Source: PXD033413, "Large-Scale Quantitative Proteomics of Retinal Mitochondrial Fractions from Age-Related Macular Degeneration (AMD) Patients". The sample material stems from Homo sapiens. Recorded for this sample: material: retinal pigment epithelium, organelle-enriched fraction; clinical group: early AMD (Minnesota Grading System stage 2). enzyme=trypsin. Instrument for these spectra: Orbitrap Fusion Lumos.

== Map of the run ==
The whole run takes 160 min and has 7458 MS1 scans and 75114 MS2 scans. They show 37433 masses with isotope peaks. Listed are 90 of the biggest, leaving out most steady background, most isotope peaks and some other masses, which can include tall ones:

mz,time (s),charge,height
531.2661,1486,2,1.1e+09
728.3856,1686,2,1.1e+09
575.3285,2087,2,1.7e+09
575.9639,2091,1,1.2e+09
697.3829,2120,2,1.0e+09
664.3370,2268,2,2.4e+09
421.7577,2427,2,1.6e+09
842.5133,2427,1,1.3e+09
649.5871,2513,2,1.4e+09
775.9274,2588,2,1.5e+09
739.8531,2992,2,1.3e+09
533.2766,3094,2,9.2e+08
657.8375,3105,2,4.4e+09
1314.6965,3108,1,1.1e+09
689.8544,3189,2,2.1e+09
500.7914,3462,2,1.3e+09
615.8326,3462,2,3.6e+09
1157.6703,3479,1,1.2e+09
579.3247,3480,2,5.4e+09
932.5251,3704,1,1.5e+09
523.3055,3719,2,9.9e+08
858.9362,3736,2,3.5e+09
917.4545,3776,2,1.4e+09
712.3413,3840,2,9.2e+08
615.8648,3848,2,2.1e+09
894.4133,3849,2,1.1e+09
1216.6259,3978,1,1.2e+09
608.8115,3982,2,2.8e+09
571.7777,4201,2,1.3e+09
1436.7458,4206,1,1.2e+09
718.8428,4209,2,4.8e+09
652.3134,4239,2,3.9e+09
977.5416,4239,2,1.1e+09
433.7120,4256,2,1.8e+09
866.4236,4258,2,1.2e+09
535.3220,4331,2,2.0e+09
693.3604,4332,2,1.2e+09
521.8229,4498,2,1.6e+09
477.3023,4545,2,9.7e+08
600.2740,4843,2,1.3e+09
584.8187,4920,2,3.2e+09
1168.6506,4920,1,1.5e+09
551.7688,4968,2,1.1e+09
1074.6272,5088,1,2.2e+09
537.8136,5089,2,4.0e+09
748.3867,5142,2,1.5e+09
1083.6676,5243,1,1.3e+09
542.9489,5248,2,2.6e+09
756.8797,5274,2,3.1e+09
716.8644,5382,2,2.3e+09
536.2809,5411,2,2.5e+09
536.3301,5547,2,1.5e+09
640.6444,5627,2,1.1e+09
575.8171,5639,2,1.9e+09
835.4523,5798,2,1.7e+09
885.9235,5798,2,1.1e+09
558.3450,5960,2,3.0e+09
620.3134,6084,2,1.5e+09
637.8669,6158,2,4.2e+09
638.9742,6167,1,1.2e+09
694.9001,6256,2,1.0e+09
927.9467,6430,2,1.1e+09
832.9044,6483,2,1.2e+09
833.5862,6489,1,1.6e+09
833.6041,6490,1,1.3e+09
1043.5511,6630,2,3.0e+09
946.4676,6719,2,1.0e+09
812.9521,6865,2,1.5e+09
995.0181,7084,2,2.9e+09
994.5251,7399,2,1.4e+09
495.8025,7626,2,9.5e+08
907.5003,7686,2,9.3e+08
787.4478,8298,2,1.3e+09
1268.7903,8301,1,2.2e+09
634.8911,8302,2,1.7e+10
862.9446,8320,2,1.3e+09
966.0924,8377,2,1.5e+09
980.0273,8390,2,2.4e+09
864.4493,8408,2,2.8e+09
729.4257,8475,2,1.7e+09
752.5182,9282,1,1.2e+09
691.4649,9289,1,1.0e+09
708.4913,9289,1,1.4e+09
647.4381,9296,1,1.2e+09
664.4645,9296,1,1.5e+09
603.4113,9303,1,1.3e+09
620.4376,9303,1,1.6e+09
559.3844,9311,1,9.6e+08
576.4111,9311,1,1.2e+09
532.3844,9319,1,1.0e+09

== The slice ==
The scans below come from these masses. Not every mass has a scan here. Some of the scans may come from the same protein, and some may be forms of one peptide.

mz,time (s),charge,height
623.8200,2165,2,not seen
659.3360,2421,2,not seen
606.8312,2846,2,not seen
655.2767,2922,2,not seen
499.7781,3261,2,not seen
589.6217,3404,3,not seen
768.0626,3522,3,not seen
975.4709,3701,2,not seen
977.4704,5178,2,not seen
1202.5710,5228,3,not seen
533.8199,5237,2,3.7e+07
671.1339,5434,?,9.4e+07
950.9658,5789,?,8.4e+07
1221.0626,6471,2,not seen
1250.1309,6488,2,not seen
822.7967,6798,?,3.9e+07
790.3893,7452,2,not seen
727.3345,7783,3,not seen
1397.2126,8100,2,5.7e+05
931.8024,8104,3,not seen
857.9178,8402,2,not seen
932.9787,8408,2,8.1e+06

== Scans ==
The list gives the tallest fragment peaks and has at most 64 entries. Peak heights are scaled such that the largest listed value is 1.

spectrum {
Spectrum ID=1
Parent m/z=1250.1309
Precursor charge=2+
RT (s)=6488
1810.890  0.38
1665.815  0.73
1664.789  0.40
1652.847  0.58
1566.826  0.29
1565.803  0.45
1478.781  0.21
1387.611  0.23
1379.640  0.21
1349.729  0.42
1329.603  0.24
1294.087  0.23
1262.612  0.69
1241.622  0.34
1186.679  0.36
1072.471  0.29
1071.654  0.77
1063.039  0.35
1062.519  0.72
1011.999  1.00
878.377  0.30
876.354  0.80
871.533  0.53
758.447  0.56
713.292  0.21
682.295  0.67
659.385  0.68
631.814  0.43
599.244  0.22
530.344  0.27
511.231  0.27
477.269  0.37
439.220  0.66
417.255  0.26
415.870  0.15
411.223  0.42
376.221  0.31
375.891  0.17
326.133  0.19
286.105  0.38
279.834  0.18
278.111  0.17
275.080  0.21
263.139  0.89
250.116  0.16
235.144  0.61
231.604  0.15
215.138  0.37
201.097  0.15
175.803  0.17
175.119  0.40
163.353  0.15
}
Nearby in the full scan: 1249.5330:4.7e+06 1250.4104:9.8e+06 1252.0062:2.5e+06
Candidate sequences: {"VYLTPDGTSSEYDSILVEINKR": "firm"}
Source protein: Plexin-B2 (PLXNB2, O15031)
Ion assignments: y1 at 175.119 | y3 at 417.255 | y4 at 530.344 | y5 at 659.385 | y6 at 758.447 | y7 at 871.533 | y9 at 1071.654 | y10 at 1186.679 | y11 at 1349.729 | y12 at 1478.781 | y13 at 1565.803 | y14 at 1652.847 | y16 at 1810.890 | y18++ at 1011.999 | y19++ at 1062.519 | b2 at 263.139 | b3 at 376.221 | b4 at 477.269 | a2 at 235.144 | precursor-NH3++ at 1241.622 | int(LT) at 215.138

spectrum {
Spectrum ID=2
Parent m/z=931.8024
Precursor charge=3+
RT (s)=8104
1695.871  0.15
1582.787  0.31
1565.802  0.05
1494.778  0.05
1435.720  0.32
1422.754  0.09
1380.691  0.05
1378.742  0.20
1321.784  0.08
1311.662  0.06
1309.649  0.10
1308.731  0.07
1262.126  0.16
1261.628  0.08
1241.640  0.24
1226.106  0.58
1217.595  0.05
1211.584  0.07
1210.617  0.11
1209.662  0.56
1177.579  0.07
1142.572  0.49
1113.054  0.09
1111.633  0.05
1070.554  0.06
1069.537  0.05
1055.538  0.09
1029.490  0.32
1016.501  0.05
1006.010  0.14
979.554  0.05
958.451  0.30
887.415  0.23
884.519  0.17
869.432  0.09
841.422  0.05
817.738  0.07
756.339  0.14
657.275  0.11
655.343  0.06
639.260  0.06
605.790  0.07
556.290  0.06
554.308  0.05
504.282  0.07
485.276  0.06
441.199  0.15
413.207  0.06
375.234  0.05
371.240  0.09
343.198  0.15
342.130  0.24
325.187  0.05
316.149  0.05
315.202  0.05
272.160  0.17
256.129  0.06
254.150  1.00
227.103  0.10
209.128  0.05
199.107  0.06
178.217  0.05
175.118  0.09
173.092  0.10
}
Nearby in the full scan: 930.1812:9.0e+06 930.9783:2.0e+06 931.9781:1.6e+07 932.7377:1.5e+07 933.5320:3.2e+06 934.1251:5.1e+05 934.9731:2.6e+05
Candidate sequences: {"ATVAPEDVSEVIFGHVLAAGC(cam)GQNPVR": "firm"}
Source protein: Acetyl-CoA acetyltransferase, cytosolic (ACAT2, Q9BWD1)
Ion assignments: y1 at 175.118 | y3 at 371.240 | y8 at 887.415 | y9 at 958.451 | y10 at 1029.490 | y11 at 1142.572 | y12 at 1241.640 | y14 at 1435.720 | y15 at 1582.787 | y16 at 1695.871 | y19++ at 1006.010 | y20++ at 1055.538 | y21++ at 1113.054 | y22++ at 1177.579 | y23++ at 1226.106 | y24++ at 1261.628 | y24+++ at 841.422 | b2 at 173.092 | b3 at 272.160 | b4 at 343.198 | y23-NH3++ at 1217.595 | b3-H2O at 254.150 | b4-H2O at 325.187 | a4 at 315.202 | int(PE-CO) at 199.107 | int(PE) at 227.103 | int(VSE) at 316.149 | int(PED) at 342.130 | int(PEDV) at 441.199 | int(PEDVSE) at 657.275 | y24++ M+1 at 1262.126

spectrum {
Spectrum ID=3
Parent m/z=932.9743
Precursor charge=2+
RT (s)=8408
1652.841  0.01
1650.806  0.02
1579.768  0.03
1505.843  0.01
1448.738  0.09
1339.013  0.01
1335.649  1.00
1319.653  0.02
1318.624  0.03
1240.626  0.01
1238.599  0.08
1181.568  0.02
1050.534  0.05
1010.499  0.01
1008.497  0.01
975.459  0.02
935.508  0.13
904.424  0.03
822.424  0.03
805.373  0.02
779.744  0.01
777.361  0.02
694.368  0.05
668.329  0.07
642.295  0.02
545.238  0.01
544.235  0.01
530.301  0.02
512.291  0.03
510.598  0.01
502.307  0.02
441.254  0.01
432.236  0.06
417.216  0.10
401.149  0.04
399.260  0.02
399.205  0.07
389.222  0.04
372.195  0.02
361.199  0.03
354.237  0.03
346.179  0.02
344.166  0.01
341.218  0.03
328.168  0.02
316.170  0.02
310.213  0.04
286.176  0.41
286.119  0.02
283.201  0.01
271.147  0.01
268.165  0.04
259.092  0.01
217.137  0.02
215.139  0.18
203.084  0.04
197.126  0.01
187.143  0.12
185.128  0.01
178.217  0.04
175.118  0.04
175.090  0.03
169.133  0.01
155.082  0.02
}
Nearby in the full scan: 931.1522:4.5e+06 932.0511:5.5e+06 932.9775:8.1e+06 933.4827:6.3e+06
Candidate sequences: {"TLAMLPGMDLQYVAWR": "firm"}
Source protein: Protein O-linked-mannose beta-1,4-N-acetylglucosaminyltransferase 2 (POMGNT2, Q8NAT1)
Ion assignments: y1 at 175.118 | y2 at 361.199 | y3 at 432.236 | y5 at 694.368 | y6 at 822.424 | y7 at 935.508 | y8 at 1050.534 | y9 at 1181.568 | y10 at 1238.599 | y11 at 1335.649 | y11++ at 668.329 | y12 at 1448.738 | y13 at 1579.768 | y14 at 1650.806 | b2 at 215.139 | b3 at 286.176 | b4 at 417.216 | b5 at 530.301 | y2-NH3 at 344.166 | y11-NH3 at 1318.624 | b2-H2O at 197.126 | b3-H2O at 268.165 | b4-H2O at 399.205 | b5-H2O at 512.291 | a2 at 187.143 | a4 at 389.222 | a5 at 502.307 | int(PG) at 155.082 | int(AM-CO) at 175.090 | int(LA) at 185.128 | int(AM) at 203.084 | int(PGM) at 286.119 | int(LAM) at 316.170 | int(PGMD) at 401.149 | int(PGMDLQ) at 642.295

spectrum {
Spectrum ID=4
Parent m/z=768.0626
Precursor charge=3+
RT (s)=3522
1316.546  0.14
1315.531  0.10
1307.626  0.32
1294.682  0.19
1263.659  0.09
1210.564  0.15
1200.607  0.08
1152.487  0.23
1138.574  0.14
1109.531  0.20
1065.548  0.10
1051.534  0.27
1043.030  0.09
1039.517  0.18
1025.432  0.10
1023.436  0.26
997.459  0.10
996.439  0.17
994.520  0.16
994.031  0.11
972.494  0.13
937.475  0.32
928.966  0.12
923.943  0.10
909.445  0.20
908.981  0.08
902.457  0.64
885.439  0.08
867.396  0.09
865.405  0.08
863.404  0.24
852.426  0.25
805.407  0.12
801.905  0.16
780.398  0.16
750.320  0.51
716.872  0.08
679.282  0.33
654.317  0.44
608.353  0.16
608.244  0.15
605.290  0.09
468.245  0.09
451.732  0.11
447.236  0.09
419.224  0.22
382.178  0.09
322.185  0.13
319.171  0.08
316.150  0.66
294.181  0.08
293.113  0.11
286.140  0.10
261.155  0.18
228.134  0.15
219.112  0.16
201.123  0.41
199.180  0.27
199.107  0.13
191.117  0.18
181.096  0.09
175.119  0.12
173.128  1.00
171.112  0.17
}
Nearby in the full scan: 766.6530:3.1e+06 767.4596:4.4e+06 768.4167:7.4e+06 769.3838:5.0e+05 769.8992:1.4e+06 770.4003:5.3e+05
Candidate sequences: {"TVDLGLTGNHGVVHPSLADSANK": "firm"}
Source protein: Complex I assembly factor ACAD9, mitochondrial (ACAD9, Q9H845)
Ion assignments: y2 at 261.155 | y4 at 419.224 | y6 at 605.290 | y8 at 805.407 | y9 at 902.457 | y9++ at 451.732 | y10 at 1039.517 | y11 at 1138.574 | y13 at 1294.682 | y16++ at 801.905 | y17++ at 852.426 | y18++ at 908.981 | y19++ at 937.475 | y20++ at 994.031 | y21++ at 1051.534 | b2 at 201.123 | b3 at 316.150 | b11 at 1065.548 | b13 at 1263.659 | y9-NH3 at 885.439 | y19-NH3++ at 928.966 | y21-NH3++ at 1043.030 | b5-H2O at 468.245 | a2 at 173.128 | int(LG) at 171.112 | int(DLG) at 286.140
Probable second peptide in the scan: AFYEC(cam)LAAC(cam)EGSR, 2+, precursor 767.32. Ions: y1 at 175.119 | b2 at 219.112 | y3 at 319.171 | b3 at 382.178 | y5 at 608.244 | y6 at 679.282 | y7 at 750.320 | y8 at 863.404 | y9 at 1023.436 | y11 at 1315.531

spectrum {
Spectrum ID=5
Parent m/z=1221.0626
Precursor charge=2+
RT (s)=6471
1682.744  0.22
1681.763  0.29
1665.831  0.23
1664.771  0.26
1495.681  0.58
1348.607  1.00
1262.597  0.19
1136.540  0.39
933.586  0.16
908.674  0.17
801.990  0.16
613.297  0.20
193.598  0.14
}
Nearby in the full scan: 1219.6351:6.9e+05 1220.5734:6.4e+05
Candidate sequences: {"LVGESMAAWFPDGIHTDSSTYR picked at isotope +1": "tentative"}
Source protein: Chloride channel protein 2 (CLCN2, P51788), if the peptide is right
Ion assignments: y5 at 613.297 | y10 at 1136.540 | y12 at 1348.607 | y13 at 1495.681 | y14 at 1681.763

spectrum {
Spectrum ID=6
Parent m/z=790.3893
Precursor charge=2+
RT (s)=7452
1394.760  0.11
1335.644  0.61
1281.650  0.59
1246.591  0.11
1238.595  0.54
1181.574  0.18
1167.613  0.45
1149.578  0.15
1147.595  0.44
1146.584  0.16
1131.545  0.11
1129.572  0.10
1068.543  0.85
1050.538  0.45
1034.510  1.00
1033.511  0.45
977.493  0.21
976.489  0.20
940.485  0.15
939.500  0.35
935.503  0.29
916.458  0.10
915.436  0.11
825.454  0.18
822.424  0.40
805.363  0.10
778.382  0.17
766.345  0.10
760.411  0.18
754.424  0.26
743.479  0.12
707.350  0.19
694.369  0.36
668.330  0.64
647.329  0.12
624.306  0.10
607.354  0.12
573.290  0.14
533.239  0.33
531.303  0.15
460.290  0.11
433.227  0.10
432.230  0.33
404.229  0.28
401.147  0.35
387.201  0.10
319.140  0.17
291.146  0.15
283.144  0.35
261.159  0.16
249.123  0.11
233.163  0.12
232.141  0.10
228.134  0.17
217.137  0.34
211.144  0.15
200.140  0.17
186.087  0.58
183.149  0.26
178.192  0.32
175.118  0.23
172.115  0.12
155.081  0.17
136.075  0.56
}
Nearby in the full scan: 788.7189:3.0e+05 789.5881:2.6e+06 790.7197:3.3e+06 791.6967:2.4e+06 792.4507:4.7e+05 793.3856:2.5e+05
Compared with scan 3, the neutral mass is about 285.17 Da lighter. Recurring here: that scan's y5, y6, y7, y8, y9, y10, y11 and y11++.
Candidate sequences: {"MLPGMDLQYVAWR": "firm"}
Source protein: Protein O-linked-mannose beta-1,4-N-acetylglucosaminyltransferase 2 (POMGNT2, Q8NAT1)
Ion assignments: y1 at 175.118 | y3 at 432.230 | y4 at 531.303 | y5 at 694.369 | y6 at 822.424 | y7 at 935.503 | y8 at 1050.538 | y9 at 1181.574 | y10 at 1238.595 | y11 at 1335.644 | y11++ at 668.330 | y8-NH3 at 1033.511 | a2 at 217.137 | int(PGMD) at 401.147 | imm Y at 136.075

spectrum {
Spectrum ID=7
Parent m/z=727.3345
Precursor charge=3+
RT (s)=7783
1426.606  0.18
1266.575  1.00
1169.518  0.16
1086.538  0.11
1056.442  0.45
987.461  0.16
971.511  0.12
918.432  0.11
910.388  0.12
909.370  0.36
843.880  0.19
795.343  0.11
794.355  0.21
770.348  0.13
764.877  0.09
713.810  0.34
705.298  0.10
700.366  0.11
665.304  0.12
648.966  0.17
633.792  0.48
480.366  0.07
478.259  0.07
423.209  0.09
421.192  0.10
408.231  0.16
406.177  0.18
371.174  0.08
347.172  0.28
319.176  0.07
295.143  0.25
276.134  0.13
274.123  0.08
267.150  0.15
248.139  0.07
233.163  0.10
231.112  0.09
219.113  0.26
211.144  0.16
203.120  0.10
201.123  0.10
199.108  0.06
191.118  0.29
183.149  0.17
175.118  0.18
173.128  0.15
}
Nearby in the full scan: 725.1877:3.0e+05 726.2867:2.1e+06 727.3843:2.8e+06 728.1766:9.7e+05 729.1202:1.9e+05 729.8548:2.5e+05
Candidate sequences: {"FAQFFLC(cam)PLFDESC(cam)KDR": "firm"}
Source protein: Insulin-degrading enzyme (IDE, P14735)
Ion assignments: y1 at 175.118 | y5 at 665.304 | y6 at 794.355 | y7 at 909.370 | y8 at 1056.442 | y9 at 1169.518 | y10 at 1266.575 | y10++ at 633.792 | y11 at 1426.606 | y11++ at 713.810 | y12++ at 770.348 | y13++ at 843.880 | b2 at 219.113 | b3 at 347.172 | y11-NH3++ at 705.298 | a2 at 191.118 | a3 at 319.176 | int(PL-CO) at 183.149 | int(PL) at 211.144 | int(QF-CO) at 248.139 | int(FF-CO) at 267.150 | int(LC(cam)) at 274.123 | int(QF) at 276.134 | int(FF) at 295.143 | int(LC(cam)P) at 371.174 | int(FFL) at 408.231 | int(FLC(cam)) at 421.192

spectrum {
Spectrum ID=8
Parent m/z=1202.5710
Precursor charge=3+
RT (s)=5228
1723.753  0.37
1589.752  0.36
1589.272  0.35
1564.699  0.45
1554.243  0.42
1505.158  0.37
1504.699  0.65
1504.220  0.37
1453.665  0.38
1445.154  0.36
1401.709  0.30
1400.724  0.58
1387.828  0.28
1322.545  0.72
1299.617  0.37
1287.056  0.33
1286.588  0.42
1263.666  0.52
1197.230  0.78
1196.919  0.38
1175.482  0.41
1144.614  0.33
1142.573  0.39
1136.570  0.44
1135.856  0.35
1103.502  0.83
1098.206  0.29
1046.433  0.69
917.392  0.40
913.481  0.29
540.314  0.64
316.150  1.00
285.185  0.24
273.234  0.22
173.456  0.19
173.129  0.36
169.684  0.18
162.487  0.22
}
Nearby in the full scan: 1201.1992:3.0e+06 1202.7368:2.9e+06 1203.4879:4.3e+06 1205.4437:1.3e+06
Compared with scan 4, this peptide measures about 1303.53 Da heavier. The peaks in common include that scan's b3 and b13. Moved by the same mass, divided by the ion's charge: that scan's y2 to 1564.699 (y12 here), y9++ to 1103.502 (y19++ here), y16++ to 1453.665 (y26++ here), y19++ to 1589.272 (y29++ here).
Candidate sequences: {"TVDLGLTGNHGVVHPSLADSANKFEENTYC(cam)FGR": "good"}
Source protein: Complex I assembly factor ACAD9, mitochondrial (ACAD9, Q9H845)
Ion assignments: y7 at 917.392 | y8 at 1046.433 | y9 at 1175.482 | y10 at 1322.545 | y12 at 1564.699 | y19++ at 1103.502 | y23++ at 1299.617 | y26++ at 1453.665 | y29++ at 1589.272 | b3 at 316.150 | b13 at 1263.666 | b14 at 1400.724 | b23++ at 1142.573 | y26-NH3++ at 1445.154 | a2 at 173.129 | precursor-NH3+++ at 1196.919

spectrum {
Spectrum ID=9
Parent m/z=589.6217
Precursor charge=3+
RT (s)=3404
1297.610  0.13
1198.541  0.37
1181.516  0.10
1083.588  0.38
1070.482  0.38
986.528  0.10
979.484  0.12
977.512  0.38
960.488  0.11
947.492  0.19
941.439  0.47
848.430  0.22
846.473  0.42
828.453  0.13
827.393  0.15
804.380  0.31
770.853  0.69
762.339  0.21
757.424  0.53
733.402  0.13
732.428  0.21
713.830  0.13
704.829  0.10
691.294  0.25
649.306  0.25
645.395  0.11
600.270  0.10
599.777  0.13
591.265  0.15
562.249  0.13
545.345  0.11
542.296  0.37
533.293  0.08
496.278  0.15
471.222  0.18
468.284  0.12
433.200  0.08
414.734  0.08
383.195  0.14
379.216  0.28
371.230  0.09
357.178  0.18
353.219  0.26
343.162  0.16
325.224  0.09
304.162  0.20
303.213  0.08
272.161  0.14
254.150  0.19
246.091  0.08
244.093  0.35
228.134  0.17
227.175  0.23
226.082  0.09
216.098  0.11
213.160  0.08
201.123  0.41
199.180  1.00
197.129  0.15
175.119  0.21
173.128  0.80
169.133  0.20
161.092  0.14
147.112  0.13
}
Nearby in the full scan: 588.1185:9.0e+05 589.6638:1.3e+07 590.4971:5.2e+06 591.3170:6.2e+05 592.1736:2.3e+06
Candidate sequences: {"LLNEVQEHLEEEER": "firm"}
Source protein: Clusterin-like protein 1 (CLUL1, Q15846)
Ion assignments: y1 at 175.119 | y2 at 304.162 | y4 at 562.249 | y5 at 691.294 | y6 at 804.380 | y7 at 941.439 | y7++ at 471.222 | y8 at 1070.482 | y9 at 1198.541 | y9++ at 599.777 | y10 at 1297.610 | y10++ at 649.306 | y11++ at 713.830 | y12++ at 770.853 | y13++ at 827.393 | b2 at 227.175 | y9-NH3 at 1181.516 | y9-NH3++ at 591.265 | y11-H2O++ at 704.829 | y12-NH3++ at 762.339 | a2 at 199.180 | int(NE-CO) at 216.098 | int(NE-H2O) at 226.082 | int(LN) at 228.134 | int(NE) at 244.093 | int(NEV) at 343.162 | int(LNE) at 357.178

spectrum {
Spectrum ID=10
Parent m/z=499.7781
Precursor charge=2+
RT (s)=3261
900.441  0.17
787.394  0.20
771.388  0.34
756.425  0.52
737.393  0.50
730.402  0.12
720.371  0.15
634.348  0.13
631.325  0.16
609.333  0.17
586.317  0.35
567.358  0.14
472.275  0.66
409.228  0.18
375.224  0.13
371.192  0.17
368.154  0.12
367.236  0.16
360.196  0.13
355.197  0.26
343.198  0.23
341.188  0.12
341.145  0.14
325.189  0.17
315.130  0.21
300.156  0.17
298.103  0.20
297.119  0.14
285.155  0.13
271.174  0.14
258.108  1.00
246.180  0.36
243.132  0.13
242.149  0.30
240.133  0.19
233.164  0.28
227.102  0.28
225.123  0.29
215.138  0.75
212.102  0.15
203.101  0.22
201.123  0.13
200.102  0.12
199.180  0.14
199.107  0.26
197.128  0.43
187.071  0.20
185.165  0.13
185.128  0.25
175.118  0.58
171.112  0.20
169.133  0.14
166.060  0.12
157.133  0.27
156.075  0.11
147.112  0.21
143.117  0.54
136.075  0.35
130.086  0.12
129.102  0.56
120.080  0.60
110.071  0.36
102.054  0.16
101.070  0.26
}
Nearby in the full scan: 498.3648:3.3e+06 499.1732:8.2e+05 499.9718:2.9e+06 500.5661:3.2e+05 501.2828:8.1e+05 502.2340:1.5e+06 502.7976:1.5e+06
Candidate sequences: {"ELGLNPEKV": "firm"}
Source protein: Acetyl-CoA acetyltransferase, cytosolic (ACAT2, Q9BWD1)
Ion assignments: y2 at 246.180 | y3 at 375.224 | y4 at 472.275 | y5 at 586.317 | y7 at 756.425 | b2 at 243.132 | b3 at 300.156 | y5-NH3++ at 285.155 | b2-H2O at 225.123 | a1 at 102.054 | a2 at 215.138 | int(LNP) at 325.189 | int(NPE) at 341.145 | int(PEK) at 355.197

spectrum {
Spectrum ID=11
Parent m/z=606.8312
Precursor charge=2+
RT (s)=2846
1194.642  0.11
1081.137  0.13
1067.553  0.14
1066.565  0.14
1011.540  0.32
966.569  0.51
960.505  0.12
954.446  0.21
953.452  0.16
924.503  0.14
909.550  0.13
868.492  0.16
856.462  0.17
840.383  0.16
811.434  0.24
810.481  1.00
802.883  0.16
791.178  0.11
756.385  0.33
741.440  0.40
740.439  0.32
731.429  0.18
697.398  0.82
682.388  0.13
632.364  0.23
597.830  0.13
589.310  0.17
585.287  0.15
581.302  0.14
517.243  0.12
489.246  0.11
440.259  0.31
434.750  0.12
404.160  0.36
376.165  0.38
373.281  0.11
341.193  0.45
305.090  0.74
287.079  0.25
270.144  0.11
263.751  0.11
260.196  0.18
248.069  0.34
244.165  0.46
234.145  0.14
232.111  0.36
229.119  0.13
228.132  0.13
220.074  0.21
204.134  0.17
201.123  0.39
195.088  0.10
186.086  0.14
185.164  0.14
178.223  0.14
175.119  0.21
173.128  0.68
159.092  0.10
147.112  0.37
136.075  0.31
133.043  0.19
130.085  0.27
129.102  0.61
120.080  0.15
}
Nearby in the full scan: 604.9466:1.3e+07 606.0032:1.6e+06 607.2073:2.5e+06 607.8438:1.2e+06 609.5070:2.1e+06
Candidate sequences: {"GSSLHVGSDLLK": "good"}
Source protein: Plexin-B2 (PLXNB2, O15031)
Ion assignments: y1 at 147.112 | y2 at 260.196 | y3 at 373.281 | y6 at 632.364 | y7 at 731.429 | y8 at 868.492 | y8++ at 434.750 | b6 at 581.302 | b9 at 840.383 | b10 at 953.452 | b11 at 1066.565 | y1-H2O at 129.102 | y1-NH3 at 130.085 | precursor-H2O++ at 597.830

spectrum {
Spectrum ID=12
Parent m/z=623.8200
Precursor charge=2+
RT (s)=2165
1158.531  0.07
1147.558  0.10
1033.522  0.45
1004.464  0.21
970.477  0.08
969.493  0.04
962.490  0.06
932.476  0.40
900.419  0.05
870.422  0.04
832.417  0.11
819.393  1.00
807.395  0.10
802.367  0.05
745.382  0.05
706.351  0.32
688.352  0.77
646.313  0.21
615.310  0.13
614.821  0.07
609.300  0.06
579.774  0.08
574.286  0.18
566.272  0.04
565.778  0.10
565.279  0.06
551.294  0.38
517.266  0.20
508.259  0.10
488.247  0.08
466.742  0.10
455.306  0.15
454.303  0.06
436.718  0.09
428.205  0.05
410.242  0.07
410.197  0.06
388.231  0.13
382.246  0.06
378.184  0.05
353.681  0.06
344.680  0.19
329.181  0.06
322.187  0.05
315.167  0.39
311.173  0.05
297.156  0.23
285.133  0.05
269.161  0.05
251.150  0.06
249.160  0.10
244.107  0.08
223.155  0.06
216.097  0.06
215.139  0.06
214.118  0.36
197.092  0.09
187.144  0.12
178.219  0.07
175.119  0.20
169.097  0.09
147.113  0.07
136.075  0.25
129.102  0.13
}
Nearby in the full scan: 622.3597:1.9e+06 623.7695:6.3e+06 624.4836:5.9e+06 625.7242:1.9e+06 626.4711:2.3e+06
Candidate sequences: {"VNTLMHYNVR": "firm"}
Source protein: Plexin-B2 (PLXNB2, O15031)
Ion assignments: y1 at 175.119 | y3 at 388.231 | y4 at 551.294 | y5 at 688.352 | y5++ at 344.680 | y6 at 819.393 | y6++ at 410.197 | y7 at 932.476 | y7++ at 466.742 | y8 at 1033.522 | y8++ at 517.266 | y9 at 1147.558 | y9++ at 574.286 | b2 at 214.118 | b3 at 315.167 | y6-NH3 at 802.367 | y8-H2O++ at 508.259 | y9-H2O++ at 565.279 | y9-NH3++ at 565.778 | b2-NH3 at 197.092 | b3-H2O at 297.156 | b4-H2O at 410.242 | precursor-H2O++ at 614.821 | precursor-NH3++ at 615.310 | int(TL-CO) at 187.144 | int(TL) at 215.139 | int(NT) at 216.097 | int(NTL-H2O) at 311.173 | int(NTL) at 329.181 | imm Y at 136.075

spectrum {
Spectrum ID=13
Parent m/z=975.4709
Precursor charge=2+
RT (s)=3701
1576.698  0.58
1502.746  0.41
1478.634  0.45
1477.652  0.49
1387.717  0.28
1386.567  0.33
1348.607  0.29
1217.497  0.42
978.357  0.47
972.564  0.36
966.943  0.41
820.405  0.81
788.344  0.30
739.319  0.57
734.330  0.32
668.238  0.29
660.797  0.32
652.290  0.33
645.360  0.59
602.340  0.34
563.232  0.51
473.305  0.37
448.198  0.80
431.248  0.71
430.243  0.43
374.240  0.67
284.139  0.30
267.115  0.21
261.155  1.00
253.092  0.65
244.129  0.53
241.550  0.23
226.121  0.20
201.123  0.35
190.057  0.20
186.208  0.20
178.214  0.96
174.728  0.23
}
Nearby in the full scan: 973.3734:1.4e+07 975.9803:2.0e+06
Candidate sequences: {"FYHDWNDKEIEVLNK": "firm"}
Source protein: Obg-like ATPase 1 (OLA1, Q9NTK5)
Ion assignments: y2 at 261.155 | y3 at 374.240 | y4 at 473.305 | y5 at 602.340 | y8 at 972.564 | y11 at 1387.717 | y12 at 1502.746 | y13++ at 820.405 | b3 at 448.198 | b4 at 563.232 | b7 at 978.357 | b10 at 1348.607 | b11 at 1477.652 | b11++ at 739.319 | b12 at 1576.698 | y2-NH3 at 244.129 | b9-H2O at 1217.497 | precursor-NH3++ at 966.943 | int(HD) at 253.092

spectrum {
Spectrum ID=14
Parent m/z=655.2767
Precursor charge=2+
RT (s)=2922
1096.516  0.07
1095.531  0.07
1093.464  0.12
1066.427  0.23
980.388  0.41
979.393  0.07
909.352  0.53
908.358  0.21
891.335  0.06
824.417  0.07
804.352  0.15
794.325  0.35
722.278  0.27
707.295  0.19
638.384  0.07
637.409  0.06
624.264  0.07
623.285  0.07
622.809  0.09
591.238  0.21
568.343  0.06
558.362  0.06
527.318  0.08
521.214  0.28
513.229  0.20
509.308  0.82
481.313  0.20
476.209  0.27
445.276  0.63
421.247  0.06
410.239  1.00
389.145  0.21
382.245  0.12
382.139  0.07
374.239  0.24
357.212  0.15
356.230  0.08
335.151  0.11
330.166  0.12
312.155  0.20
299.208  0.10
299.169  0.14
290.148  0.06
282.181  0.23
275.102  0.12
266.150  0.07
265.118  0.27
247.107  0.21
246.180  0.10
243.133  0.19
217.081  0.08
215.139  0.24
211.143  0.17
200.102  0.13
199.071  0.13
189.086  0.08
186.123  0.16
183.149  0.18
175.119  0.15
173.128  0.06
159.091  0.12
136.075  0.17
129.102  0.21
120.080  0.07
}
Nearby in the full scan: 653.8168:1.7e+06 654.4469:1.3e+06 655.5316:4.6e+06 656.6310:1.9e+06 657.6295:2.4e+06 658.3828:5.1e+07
Candidate sequences: {"ESLADSWGEC(cam)R": "firm"}
Source protein: Clusterin-like protein 1 (CLUL1, Q15846)
Ion assignments: y1 at 175.119 | y2 at 335.151 | y4 at 521.214 | y5 at 707.295 | y6 at 794.325 | y7 at 909.352 | y8 at 980.388 | y9 at 1093.464 | b2 at 217.081 | b3 at 330.166 | y7-H2O at 891.335 | b2-H2O at 199.071 | b3-H2O at 312.155 | a2 at 189.086 | int(DSW) at 389.145 | imm W at 159.091

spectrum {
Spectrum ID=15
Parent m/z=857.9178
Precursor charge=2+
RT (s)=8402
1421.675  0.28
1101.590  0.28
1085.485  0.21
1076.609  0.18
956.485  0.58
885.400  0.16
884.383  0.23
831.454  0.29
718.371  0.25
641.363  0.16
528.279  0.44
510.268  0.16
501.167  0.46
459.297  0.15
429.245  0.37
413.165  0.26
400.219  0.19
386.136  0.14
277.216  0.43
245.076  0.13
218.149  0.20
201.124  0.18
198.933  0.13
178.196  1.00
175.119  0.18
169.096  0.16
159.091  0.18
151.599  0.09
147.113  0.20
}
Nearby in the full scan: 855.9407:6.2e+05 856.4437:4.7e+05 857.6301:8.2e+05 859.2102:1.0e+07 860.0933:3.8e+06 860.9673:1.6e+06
Candidate sequences: {"C(pyrocam)LEDLGNVLTSTPNAK": "fair"}
Source protein: Acyl-CoA-binding domain-containing protein 5 (ACBD5, Q5T8D3), if the peptide is right
Ion assignments: y1 at 147.113 | y2 at 218.149 | y4 at 429.245 | y7 at 718.371 | y8 at 831.454 | y11 at 1101.590 | b3 at 386.136 | b4 at 501.167 | b8 at 884.383 | y2-NH3 at 201.124

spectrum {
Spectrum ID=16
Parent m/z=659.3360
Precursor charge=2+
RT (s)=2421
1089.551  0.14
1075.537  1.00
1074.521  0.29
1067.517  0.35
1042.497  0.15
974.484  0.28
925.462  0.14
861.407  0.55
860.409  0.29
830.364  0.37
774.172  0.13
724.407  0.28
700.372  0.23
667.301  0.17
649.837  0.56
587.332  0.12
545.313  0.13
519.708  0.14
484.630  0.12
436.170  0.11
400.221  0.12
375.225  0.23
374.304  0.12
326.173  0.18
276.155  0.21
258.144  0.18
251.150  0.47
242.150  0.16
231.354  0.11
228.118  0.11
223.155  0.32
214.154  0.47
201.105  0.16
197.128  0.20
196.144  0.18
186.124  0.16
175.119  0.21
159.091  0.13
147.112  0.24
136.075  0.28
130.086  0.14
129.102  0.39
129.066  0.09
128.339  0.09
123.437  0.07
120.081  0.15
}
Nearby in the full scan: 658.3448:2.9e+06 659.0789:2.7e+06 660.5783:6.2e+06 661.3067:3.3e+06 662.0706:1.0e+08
Candidate sequences: {"HLEDTAYLVEK": "firm"}
Source protein: Clusterin-like protein 1 (CLUL1, Q15846)
Ion assignments: y1 at 147.112 | y2 at 276.155 | y3 at 375.225 | y9 at 1067.517 | b2 at 251.150 | b6 at 667.301 | b7 at 830.364 | y1-H2O at 129.102 | y1-NH3 at 130.086 | y2-H2O at 258.144 | a2 at 223.155 | imm Y at 136.075

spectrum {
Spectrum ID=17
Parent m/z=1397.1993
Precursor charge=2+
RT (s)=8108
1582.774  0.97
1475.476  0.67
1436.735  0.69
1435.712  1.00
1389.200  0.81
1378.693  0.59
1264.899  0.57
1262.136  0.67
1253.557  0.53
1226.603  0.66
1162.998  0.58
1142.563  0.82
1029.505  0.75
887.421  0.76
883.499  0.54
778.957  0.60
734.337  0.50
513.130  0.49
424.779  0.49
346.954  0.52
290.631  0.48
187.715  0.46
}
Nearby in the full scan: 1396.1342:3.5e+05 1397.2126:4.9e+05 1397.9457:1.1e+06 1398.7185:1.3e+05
Same neutral mass as scan 2, in a different charge state and at about the same time. Recurring here: scan 2's y8, y10, y11, y14 and y15.
Candidate sequences: {"ATVAPEDVSEVIFGHVLAAGC(cam)GQNPVR": "tentative"}
Source protein: Acetyl-CoA acetyltransferase, cytosolic (ACAT2, Q9BWD1), if the peptide is right
Ion assignments: y8 at 887.421 | y10 at 1029.505 | y11 at 1142.563 | y13 at 1378.693 | y14 at 1435.712 | y15 at 1582.774

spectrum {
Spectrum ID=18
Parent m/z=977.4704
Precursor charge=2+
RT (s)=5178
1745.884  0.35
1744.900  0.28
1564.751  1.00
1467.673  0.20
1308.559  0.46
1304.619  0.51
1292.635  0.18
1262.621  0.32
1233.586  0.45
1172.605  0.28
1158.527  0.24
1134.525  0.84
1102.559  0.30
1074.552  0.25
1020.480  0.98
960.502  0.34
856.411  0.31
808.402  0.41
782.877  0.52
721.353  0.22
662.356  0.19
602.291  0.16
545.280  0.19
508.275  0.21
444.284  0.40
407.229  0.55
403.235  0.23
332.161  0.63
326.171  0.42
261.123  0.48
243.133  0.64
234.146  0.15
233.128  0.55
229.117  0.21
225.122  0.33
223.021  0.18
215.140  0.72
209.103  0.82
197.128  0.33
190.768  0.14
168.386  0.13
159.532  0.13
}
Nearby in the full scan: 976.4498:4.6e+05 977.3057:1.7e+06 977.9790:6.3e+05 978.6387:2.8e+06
Candidate sequences: {"ELFPYAVNPDHYTPYK": "firm"}
Source protein: Protein O-linked-mannose beta-1,4-N-acetylglucosaminyltransferase 2 (POMGNT2, Q8NAT1)
Ion assignments: y3 at 407.229 | y4 at 508.275 | y6 at 808.402 | y8 at 1020.480 | y9 at 1134.525 | y10 at 1233.586 | y11 at 1304.619 | y12 at 1467.673 | y13 at 1564.751 | y13++ at 782.877 | y14++ at 856.411 | b2 at 243.133 | b6 at 721.353 | b2-H2O at 225.122 | a2 at 215.140 | int(PY-CO) at 233.128 | int(PY) at 261.123 | int(PYA) at 332.161

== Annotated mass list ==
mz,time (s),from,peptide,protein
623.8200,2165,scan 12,VNTLMHYNVR,PLXNB2
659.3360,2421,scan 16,HLEDTAYLVEK,CLUL1
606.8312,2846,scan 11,GSSLHVGSDLLK,PLXNB2
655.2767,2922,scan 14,ESLADSWGEC(cam)R,CLUL1
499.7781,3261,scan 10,ELGLNPEKV,ACAT2
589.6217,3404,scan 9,LLNEVQEHLEEEER,CLUL1
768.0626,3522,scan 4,TVDLGLTGNHGVVHPSLADSANK,ACAD9
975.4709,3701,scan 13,FYHDWNDKEIEVLNK,OLA1
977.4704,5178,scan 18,ELFPYAVNPDHYTPYK,POMGNT2
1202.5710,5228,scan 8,TVDLGLTGNHGVVHPSLADSANKFEENTYC(cam)FGR,ACAD9
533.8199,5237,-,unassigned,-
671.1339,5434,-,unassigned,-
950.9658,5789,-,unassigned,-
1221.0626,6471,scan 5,LVGESMAAWFPDGIHTDSSTYR picked at isotope +1 (uncertain),"CLCN2, if the peptide is right"
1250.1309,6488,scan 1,VYLTPDGTSSEYDSILVEINKR,PLXNB2
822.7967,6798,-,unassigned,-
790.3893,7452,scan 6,MLPGMDLQYVAWR,POMGNT2
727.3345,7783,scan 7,FAQFFLC(cam)PLFDESC(cam)KDR,IDE
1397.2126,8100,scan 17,ATVAPEDVSEVIFGHVLAAGC(cam)GQNPVR (uncertain),"ACAT2, if the peptide is right"
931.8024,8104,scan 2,ATVAPEDVSEVIFGHVLAAGC(cam)GQNPVR,ACAT2
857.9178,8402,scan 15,C(pyrocam)LEDLGNVLTSTPNAK (uncertain),"ACBD5, if the peptide is right"
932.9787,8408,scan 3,TLAMLPGMDLQYVAWR,POMGNT2

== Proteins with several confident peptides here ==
- Scans 1, 11 and 12: 3 peptides of Plexin-B2 (PLXNB2, O15031). These scans cover residues 418-439, 697-708 and 1542-1551 of its 1838 residues.
- Scans 2 and 10: 2 peptides of Acetyl-CoA acetyltransferase, cytosolic (ACAT2, Q9BWD1). These scans cover residues 45-71 and 334-342 of its 397 residues. Scan 17 may belong here too.
- Scans 3, 6 and 18: 3 peptides of Protein O-linked-mannose beta-1,4-N-acetylglucosaminyltransferase 2 (POMGNT2, Q8NAT1). These scans cover residues 363-394 of its 580 residues.
- Scans 4 and 8: 2 peptides of Complex I assembly factor ACAD9, mitochondrial (ACAD9, Q9H845). These scans cover residues 478-510 of its 621 residues.
- Scans 9, 14 and 16: 3 peptides of Clusterin-like protein 1 (CLUL1, Q15846). These scans cover residues 90-103, 107-117 and 367-377 of its 466 residues.